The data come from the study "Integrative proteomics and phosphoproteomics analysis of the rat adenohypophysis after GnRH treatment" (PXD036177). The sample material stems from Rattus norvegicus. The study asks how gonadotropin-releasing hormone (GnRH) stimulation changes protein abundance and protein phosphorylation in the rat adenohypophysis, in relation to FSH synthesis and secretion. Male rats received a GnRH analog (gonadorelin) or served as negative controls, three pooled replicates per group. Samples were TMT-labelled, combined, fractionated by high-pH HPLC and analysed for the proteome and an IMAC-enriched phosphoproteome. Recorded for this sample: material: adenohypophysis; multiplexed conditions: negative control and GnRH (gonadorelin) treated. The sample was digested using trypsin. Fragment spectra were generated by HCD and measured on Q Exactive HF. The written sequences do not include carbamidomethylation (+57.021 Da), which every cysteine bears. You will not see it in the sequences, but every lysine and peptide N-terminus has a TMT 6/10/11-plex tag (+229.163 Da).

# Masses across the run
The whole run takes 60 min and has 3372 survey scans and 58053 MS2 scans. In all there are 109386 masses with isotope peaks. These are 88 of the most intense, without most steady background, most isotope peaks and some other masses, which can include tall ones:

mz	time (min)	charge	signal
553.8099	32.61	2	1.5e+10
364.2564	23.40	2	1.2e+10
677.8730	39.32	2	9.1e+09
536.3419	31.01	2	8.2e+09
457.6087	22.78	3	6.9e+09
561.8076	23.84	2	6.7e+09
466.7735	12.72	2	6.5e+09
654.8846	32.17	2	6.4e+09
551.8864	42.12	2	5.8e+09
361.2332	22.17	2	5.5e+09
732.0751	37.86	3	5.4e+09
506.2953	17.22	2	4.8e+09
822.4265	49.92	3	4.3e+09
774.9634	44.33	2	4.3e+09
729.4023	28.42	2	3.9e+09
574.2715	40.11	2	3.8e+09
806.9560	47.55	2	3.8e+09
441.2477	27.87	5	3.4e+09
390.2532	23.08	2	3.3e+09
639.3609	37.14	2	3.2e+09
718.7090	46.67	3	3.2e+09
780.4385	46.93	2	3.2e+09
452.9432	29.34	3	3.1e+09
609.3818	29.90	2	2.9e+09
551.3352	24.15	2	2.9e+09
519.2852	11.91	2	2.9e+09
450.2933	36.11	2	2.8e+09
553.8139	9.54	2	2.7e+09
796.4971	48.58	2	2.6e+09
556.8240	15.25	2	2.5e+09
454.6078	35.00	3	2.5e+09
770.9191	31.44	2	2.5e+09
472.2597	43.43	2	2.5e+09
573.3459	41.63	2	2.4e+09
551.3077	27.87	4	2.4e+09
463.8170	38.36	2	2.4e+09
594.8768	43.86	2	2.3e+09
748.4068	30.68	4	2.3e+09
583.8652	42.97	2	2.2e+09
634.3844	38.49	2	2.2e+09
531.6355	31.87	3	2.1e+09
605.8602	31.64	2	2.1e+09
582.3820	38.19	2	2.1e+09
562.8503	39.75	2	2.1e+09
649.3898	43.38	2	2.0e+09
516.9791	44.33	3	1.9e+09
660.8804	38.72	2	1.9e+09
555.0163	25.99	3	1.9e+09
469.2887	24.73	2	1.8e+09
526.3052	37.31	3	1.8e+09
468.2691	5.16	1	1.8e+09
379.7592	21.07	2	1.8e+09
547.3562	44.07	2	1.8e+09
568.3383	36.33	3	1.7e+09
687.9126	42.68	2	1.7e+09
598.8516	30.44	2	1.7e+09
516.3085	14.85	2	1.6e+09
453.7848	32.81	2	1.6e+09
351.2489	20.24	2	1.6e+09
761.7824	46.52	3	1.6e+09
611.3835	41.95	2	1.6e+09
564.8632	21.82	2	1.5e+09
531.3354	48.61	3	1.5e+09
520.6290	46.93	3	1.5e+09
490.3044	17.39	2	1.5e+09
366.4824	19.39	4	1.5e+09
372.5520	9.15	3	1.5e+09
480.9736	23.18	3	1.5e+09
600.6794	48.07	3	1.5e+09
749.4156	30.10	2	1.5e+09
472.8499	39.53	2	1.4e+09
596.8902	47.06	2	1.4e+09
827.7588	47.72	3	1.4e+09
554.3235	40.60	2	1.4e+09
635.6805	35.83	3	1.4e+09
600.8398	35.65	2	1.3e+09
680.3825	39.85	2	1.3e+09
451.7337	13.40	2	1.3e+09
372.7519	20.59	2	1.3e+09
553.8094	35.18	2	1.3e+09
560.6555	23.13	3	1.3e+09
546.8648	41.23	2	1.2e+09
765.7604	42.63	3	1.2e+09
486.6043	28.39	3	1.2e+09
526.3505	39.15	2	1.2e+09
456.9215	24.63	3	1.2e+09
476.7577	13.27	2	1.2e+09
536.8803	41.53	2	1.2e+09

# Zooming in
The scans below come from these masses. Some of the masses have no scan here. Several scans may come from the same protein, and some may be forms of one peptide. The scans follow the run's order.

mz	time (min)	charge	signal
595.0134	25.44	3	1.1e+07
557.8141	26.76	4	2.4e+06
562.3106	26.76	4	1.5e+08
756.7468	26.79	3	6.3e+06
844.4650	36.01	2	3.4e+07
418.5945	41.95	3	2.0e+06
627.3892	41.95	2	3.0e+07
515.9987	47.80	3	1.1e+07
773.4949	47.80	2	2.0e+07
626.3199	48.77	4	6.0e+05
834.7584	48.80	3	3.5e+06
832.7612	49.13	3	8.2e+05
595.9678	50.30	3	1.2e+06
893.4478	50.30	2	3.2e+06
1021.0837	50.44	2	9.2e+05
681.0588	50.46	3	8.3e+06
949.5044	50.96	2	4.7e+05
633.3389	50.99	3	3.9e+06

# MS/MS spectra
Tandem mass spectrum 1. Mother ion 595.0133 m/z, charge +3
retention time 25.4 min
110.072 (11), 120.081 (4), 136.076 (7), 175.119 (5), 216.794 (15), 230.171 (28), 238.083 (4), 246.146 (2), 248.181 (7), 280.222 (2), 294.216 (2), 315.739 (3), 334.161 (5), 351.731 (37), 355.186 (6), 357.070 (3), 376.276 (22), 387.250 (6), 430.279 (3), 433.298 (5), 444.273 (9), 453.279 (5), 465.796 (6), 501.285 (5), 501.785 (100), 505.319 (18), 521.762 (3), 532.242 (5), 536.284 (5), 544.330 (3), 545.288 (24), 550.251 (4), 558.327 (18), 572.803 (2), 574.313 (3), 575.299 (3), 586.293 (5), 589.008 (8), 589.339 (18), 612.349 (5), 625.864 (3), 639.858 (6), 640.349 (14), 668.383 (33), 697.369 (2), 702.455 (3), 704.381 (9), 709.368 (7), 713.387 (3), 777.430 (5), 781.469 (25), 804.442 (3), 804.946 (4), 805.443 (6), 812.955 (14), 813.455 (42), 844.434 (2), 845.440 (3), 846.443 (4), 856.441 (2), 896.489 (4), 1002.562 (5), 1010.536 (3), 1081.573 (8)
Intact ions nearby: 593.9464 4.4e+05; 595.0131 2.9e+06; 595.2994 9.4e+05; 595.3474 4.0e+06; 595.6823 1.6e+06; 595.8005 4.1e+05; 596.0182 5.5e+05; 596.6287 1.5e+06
Peak labels:
y1 +K: 376.276
y2 +E: 505.319
y3 +Y: 668.383
y4 +I: 781.469
y5 +D: 896.489
y6 +N: 1010.536
y7 +A: 1081.573
b1++ +K: 294.216
b2 +D: 702.455
b2++: 351.731
b3++ +A: 387.250
b4++ +N: 444.273
b5 +D: 1002.562
b5++: 501.785
b6++ +I: 558.327
b7++ +Y: 639.858
b8++ +E: 704.381
prec-H2O+++: 589.008
prec-NH3+++: 589.339
immonium Y: 136.076
cleaved tag: 230.171
Peptide matches:
- KDANDIYEK (prob. 99%)

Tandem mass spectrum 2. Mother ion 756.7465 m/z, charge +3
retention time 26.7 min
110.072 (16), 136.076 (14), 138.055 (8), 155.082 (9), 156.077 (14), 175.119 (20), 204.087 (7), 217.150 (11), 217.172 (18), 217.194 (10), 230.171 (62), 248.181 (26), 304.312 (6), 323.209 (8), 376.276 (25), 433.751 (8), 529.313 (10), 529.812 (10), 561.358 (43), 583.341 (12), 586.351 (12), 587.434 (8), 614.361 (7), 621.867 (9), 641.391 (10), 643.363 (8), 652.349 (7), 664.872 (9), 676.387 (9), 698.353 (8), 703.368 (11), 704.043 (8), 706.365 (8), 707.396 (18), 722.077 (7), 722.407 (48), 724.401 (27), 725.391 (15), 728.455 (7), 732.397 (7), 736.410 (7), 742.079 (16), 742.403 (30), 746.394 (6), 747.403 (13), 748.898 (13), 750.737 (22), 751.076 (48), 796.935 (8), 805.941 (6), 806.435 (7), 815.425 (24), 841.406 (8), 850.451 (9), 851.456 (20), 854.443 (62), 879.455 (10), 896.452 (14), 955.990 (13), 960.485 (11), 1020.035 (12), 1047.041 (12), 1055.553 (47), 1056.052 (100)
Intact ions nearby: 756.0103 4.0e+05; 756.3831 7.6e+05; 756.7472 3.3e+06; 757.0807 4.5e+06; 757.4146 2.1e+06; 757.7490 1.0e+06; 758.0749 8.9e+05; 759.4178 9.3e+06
Peak labels: none
Peptide matches: no reliable match

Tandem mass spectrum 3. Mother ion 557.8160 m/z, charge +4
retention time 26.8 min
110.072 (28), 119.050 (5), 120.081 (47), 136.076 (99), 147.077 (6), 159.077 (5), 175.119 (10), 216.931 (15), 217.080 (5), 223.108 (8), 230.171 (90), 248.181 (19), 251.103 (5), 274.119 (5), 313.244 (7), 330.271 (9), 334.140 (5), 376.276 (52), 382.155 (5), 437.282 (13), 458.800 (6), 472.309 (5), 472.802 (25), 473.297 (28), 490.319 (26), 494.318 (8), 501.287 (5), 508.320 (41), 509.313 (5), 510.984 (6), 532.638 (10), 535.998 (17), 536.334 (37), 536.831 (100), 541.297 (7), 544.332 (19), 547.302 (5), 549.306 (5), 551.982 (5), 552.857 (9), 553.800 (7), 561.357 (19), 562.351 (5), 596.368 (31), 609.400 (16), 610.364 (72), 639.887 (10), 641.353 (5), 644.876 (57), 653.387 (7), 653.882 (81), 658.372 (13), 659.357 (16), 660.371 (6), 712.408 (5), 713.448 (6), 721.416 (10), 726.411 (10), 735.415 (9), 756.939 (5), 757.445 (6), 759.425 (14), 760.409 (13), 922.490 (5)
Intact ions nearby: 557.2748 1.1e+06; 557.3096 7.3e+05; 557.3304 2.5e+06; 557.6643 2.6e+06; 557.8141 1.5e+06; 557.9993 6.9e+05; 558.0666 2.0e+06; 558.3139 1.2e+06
Peak labels:
y1 +K: 376.276
y2 +N: 490.319
y3 +A: 561.357
y4 +D[Dehydrated]: 658.372
y5 +T: 759.425
y6 +Y: 922.490
b4++: 437.282
b5++ +A: 472.802
b6++ +A: 508.320
b7++ +G: 536.831
b8++ +F: 610.364
b9++ +S: 653.882
b10++ +Y: 735.415
y2-H2O: 472.309
y2-NH3: 473.297
y3-NH3: 544.332
y4-NH3: 641.353
b9-H2O++: 644.876
b10-H2O++: 726.411
int TG: 159.077
int SY-CO: 223.108
int SY: 251.103
immonium F: 120.081
immonium Y: 136.076
cleaved tag: 230.171
Peptide matches:
- KTGQAAGFSYTD[Dehydrated]ANK (prob. 80%)
- KTGQAAGFSYT[Dehydrated]DANK (prob. 5%)
The peaks do not settle the modification site.

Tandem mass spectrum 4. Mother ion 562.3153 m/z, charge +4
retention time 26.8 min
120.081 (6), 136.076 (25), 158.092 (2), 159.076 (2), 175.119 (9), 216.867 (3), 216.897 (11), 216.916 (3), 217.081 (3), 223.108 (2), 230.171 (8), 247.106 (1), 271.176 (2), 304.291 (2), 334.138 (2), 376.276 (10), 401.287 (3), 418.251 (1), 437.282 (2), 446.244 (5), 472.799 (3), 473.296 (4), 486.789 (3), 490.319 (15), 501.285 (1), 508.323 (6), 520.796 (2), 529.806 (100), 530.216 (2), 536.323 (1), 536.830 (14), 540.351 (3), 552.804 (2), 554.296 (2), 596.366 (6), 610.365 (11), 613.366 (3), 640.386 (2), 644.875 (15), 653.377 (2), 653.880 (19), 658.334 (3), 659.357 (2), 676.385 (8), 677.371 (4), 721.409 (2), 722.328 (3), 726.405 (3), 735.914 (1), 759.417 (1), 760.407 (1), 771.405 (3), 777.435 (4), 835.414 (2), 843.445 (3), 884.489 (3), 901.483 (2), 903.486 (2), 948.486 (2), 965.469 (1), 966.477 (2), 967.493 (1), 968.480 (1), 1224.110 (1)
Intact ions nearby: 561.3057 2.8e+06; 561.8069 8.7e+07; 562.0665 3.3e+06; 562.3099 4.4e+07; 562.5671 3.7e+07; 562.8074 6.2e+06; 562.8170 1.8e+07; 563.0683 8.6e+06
Peak labels:
y1 +K: 376.276
y2 +N: 490.319
y4 +DA: 676.385
y5 +T: 777.435
b4++: 437.282
b5++ +A: 472.799
b6++ +A: 508.323
b7++ +G: 536.830
b8++ +F: 610.365
b9++ +S: 653.880
b12++ +YTD: 843.445
y2-NH3: 473.296
y4-NH3: 659.357
y5-H2O: 759.417
y5-NH3: 760.407
b9-H2O++: 644.875
b10-H2O++: 726.405
int TG: 159.076
int TD: 217.081
immonium F: 120.081
immonium Y: 136.076
cleaved tag: 230.171
Peptide matches:
- KTGQAAGFSYTDANK (prob. 99%)
Probably co-isolated: TDM[Oxidation]ELLR (2+, m/z 561.81): y1 175.119, y3 401.287, b2 446.244, b4 722.328, b5 835.414, b6 948.486

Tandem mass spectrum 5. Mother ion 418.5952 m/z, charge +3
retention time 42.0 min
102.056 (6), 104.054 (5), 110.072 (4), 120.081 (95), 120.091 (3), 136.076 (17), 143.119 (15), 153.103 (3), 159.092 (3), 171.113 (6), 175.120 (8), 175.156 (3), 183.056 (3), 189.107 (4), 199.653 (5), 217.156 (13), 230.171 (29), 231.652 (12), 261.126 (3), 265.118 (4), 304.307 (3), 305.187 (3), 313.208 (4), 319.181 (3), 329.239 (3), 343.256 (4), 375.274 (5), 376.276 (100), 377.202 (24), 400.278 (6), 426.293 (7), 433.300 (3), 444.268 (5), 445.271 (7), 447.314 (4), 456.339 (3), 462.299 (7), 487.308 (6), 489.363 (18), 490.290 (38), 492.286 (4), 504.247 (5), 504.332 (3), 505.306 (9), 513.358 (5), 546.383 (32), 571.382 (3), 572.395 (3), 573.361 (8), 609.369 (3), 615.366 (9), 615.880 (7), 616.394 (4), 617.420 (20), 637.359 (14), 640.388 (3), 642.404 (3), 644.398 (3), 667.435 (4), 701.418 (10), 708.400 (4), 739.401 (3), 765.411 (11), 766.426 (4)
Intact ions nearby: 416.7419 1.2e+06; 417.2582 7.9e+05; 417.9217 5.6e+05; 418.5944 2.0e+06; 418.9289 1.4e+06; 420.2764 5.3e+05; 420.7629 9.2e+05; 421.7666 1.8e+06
Peak labels:
y1 +K: 376.276
y2 +I: 489.363
y3 +G: 546.383
y4 +A: 617.420
b1 +M[Oxidation]: 377.202
b2 +I: 490.290
b3 +F: 637.359
b4 +A: 708.400
b5 +G: 765.411
b2-CH4SO: 426.293
b3-CH4SO: 573.361
b4-CH4SO: 644.398
b5-CH4SO: 701.418
a2: 462.299
a3: 609.369
int GI-CO: 143.119
int GI: 171.113
immonium M: 104.054
immonium F: 120.081
cleaved tag: 230.171
Peptide matches:
- M[Oxidation]IFAGIK (prob. 99%)

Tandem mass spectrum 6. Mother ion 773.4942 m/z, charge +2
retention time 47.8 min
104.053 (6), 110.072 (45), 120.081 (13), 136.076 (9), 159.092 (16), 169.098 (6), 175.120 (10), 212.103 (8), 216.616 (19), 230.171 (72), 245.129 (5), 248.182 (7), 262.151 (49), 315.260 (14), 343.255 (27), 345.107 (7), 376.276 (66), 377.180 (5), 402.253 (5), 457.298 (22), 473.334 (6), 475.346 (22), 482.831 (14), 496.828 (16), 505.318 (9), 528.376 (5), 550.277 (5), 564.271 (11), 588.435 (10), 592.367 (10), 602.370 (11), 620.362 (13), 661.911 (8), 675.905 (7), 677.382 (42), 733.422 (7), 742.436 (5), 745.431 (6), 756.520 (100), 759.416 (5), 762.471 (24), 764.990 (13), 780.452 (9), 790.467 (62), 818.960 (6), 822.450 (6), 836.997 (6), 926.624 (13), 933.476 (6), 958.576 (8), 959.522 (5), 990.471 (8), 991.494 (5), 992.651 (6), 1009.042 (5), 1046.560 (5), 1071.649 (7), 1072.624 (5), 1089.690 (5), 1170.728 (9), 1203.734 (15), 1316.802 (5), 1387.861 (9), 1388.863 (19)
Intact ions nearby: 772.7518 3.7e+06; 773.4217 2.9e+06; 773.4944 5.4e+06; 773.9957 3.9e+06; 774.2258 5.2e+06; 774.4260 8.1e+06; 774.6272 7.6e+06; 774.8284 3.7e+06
Peak labels:
y1 +K: 376.276
y2 +V: 475.346
y3 +I: 588.435
y5 +PA: 756.520
y7 +GI: 926.624
y8 +Y: 1089.690
y9 +N: 1203.734
y9++: 602.370
b1 +L: 343.255
b2 +N: 457.298
b3 +Y: 620.362
b4 +G: 677.382
b5 +I: 790.467
b8 +PAI: 1071.649
a1: 315.260
a3: 592.367
a5: 762.471
int PA: 169.098
immonium Y: 136.076
cleaved tag: 230.171
Peptide matches:
- LNYGIPAIVK (prob. 99%)

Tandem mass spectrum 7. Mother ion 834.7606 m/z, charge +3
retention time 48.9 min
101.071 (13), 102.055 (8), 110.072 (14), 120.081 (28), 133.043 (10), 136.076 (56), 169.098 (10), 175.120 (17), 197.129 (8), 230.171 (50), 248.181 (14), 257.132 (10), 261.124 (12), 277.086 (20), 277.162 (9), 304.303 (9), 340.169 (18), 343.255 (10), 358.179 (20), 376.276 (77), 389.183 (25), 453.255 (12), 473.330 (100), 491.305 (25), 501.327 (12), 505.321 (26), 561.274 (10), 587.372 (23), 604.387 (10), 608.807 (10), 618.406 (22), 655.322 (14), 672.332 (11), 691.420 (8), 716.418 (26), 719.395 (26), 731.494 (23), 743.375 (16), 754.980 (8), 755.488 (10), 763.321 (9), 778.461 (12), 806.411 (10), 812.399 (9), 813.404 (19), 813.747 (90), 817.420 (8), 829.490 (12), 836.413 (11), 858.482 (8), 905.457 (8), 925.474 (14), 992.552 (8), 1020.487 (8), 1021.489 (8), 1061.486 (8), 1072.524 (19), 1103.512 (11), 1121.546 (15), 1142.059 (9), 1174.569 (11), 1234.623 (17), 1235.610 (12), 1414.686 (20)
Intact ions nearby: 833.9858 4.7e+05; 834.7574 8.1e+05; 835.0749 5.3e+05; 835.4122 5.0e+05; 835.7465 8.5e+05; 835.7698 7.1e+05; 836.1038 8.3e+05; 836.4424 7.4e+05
Peak labels:
y1 +K: 376.276
y2 +P: 473.330
y3 +N: 587.372
y4 +E: 716.418
y5 +L: 829.490
y6 +Y: 992.552
b3 +GIT: 501.327
b4 +W[Dioxidation]: 719.395
b6 +GE: 905.457
b7 +D: 1020.487
b8 +T: 1121.546
b9 +L: 1234.623
b8-H2O: 1103.512
immonium E: 102.055
immonium Y: 136.076
cleaved tag: 230.171
b7 M+1: 1021.489
Peptide matches:
- GITW[Dioxidation]GEDTLM[Oxidation]EYLENPK (prob. 90%)

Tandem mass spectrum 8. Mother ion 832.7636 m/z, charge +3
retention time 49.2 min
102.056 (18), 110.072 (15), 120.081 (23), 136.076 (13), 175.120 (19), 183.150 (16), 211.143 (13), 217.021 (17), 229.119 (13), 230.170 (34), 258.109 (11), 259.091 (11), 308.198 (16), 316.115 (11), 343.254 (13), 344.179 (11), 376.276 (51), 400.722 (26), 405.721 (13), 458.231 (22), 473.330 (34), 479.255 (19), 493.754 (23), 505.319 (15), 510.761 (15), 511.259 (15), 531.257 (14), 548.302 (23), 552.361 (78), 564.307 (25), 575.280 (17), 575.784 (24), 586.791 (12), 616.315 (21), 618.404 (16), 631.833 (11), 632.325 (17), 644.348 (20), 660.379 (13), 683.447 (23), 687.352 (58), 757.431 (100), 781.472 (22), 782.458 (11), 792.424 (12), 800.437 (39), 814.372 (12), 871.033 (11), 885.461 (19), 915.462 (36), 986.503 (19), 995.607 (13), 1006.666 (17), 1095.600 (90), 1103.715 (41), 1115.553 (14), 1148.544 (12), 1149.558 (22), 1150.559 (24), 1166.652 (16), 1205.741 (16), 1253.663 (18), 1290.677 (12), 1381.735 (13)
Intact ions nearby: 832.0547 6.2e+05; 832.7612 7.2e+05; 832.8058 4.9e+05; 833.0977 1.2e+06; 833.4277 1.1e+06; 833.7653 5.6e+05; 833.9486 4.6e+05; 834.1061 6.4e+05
Peak labels:
y1 +R: 175.120
y7: 885.461
y9 +PL: 1095.600
y9++: 548.302
y10 +A: 1166.652
y11 +S: 1253.663
y13 +GA: 1381.735
b4: 616.315
b5 +A: 687.352
b6 +I: 800.437
b7 +D: 915.462
b8 +A: 986.503
b9 +E: 1115.553
int AAD: 258.109
int DAE: 316.115
immonium E: 102.056
immonium H: 110.072
cleaved tag: 230.170
Peptide matches:
- EAADAIDAEGASAPLMELLHSR (prob. 99%)
Probably co-isolated: EGDIIPPLTGATPPLIGHLK (3+, m/z 833.17): y1 376.276, b4 644.348, b5 757.431, y7 1006.666, y8 1103.715

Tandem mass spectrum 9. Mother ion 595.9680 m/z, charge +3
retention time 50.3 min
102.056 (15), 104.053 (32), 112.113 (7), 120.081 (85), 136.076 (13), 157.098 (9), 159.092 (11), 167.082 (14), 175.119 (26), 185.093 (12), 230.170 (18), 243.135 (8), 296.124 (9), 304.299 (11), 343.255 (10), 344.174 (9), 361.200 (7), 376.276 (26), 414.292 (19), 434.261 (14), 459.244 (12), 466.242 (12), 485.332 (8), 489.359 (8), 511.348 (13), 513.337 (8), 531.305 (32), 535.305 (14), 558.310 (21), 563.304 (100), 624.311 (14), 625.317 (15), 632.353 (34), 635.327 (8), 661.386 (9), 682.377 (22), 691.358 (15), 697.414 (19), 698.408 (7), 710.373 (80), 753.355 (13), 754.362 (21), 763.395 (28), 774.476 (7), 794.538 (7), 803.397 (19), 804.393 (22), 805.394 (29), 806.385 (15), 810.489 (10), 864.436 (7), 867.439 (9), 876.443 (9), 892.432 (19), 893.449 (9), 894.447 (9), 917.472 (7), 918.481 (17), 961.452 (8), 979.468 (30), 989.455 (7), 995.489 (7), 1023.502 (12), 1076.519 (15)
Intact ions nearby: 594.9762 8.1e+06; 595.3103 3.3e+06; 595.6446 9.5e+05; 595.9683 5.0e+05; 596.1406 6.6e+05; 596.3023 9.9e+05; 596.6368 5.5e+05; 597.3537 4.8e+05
Peak labels:
y1 +R: 175.119
y2 +W: 361.200
y4 +GI: 531.305
y5 +T: 632.353
y6 +M: 763.395
y7 +E: 892.432
y8 +S: 979.468
y9 +P: 1076.519
b2 +GF: 434.261
b3 +E: 563.304
b4 +F: 710.373
b7 +PSE: 1023.502
y2-NH3: 344.174
y8-H2O: 961.452
b6-H2O: 876.443
a3: 535.305
a4: 682.377
prec++: 893.449
int PS-CO: 157.098
int PS-H2O: 167.082
int PS: 185.093
immonium E: 102.056
immonium M: 104.053
immonium F: 120.081
immonium W: 159.092
cleaved tag: 230.170
Peptide matches:
- GFEFPSEMTGIWR (prob. 99%)

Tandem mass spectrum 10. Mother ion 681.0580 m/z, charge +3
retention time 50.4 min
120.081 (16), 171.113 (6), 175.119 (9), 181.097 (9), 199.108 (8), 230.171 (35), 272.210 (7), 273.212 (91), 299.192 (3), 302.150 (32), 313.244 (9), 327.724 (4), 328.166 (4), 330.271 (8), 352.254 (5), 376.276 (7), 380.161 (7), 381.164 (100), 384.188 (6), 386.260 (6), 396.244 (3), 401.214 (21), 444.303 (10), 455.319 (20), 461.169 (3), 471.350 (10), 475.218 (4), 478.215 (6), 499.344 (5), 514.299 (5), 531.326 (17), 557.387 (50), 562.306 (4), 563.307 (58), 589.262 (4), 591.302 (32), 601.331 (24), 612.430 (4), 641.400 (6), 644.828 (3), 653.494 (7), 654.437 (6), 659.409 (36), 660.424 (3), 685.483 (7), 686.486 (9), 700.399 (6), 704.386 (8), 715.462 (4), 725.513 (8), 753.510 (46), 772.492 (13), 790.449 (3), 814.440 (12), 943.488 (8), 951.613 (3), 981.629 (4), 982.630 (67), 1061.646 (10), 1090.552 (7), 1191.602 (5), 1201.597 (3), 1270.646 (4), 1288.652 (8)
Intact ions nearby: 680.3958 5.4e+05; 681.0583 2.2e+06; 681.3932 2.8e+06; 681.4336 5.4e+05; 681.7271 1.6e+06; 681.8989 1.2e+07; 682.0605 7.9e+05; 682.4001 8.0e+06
Peak labels:
y1 +R: 175.119
y3 +PE: 401.214
y4 +I: 514.299
y5 +S: 601.331
y6 +V: 700.399
y7 +N: 814.440
y8 +E: 943.488
y9 +F: 1090.552
y10 +T: 1191.602
y11 +P: 1288.652
y11++: 644.828
b2 +TL: 444.303
b3 +L: 557.387
b4 +P: 654.437
b5 +V: 753.510
b7 +PT: 951.613
y3-NH3: 384.188
y11-H2O: 1270.646
a5: 725.513
int PTFE: 475.218
int PTFEN: 589.262
immonium F: 120.081
cleaved tag: 230.171
Peptide matches:
- TLLPVPTFENVSIPER (prob. 99%)

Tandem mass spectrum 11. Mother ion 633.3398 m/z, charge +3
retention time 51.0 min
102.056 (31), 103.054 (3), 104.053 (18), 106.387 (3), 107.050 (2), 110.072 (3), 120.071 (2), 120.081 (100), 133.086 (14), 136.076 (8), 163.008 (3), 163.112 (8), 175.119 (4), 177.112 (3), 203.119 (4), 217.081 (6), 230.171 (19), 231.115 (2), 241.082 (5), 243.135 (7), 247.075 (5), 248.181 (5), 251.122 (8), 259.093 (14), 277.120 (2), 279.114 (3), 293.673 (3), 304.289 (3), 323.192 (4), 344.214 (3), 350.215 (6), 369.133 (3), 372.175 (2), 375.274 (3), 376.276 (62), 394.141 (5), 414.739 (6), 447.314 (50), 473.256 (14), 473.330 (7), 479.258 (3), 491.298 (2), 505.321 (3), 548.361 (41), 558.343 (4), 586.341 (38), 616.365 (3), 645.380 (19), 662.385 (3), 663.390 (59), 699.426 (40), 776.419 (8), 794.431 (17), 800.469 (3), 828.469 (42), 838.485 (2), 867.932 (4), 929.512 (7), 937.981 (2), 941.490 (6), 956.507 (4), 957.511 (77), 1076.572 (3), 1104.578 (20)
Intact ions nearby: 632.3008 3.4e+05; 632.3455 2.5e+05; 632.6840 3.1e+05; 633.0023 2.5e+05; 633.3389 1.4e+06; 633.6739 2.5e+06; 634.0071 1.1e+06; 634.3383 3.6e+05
Peak labels:
y1 +K: 376.276
y2 +A: 447.314
y3 +T: 548.361
y4 +D: 663.390
y5 +M: 794.431
y6 +F: 941.490
b1 +N: 344.214
b2 +E: 473.256
b3 +L: 586.341
b4 +L: 699.426
b5 +E: 828.469
b6 +E: 957.511
b7 +F: 1104.578
y4-H2O: 645.380
y4-H2O++: 323.192
y5-H2O: 776.419
a3: 558.343
a5: 800.469
a6: 929.512
int DT: 217.081
int EE-H2O: 241.082
int EL: 243.135
int MD: 247.075
int FM-CO: 251.122
int EE: 259.093
int EF: 277.120
int FM: 279.114
int LEE: 372.175
int FMD: 394.141
immonium E: 102.056
immonium M: 104.053
immonium F: 120.081
cleaved tag: 230.171
Peptide matches:
- NELLEEFMDTAK (prob. 99%)

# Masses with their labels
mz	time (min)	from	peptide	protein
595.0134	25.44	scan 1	KDANDIYEK	Clic6
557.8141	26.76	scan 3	KTGQAAGFSYTD[Dehydrated]ANK (site uncertain)	Cycs
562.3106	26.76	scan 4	KTGQAAGFSYTDANK	Cycs
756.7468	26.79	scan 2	unknown	-
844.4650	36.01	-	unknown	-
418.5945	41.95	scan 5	M[Oxidation]IFAGIK	Cycs (or a close relative)
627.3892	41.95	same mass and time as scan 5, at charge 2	M[Oxidation]IFAGIK	Cycs (or a close relative)
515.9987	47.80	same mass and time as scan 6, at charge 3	LNYGIPAIVK	Jup
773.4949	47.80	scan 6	LNYGIPAIVK	Jup
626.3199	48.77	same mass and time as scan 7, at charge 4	GITW[Dioxidation]GEDTLM[Oxidation]EYLENPK	Cycs
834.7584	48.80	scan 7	GITW[Dioxidation]GEDTLM[Oxidation]EYLENPK	Cycs
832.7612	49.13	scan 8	EAADAIDAEGASAPLMELLHSR	Jup
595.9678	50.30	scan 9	GFEFPSEMTGIWR	Clic6
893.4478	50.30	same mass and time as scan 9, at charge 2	GFEFPSEMTGIWR	Clic6
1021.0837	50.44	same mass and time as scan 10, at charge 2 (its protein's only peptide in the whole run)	TLLPVPTFENVSIPER	Mrpl16 (rests on one peptide)
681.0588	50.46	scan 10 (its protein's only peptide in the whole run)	TLLPVPTFENVSIPER	Mrpl16 (rests on one peptide)
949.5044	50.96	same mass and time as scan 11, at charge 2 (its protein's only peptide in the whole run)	NELLEEFMDTAK	Ptcd3 (rests on one peptide)
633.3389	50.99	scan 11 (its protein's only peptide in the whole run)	NELLEEFMDTAK	Ptcd3 (rests on one peptide)

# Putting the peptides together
- Scans 1 and 9: 2 peptides of Chloride intracellular channel protein 6 (Clic6, Q811Q2). These scans cover residues 494-502 and 567-579 of its 612 residues.
- Scans 3, 4, 5 and 7: 3 peptides of Cytochrome c, somatic (Cycs, P62898). These scans cover residues 40-54, 57-73 and 81-87 of its 105 residues. 1 of the peptides could also come from a close relative.
- Scans 6 and 8: 2 peptides of Junction plakoglobin (Jup, Q6P0K8). These scans cover residues 478-487 and 616-637 of its 745 residues.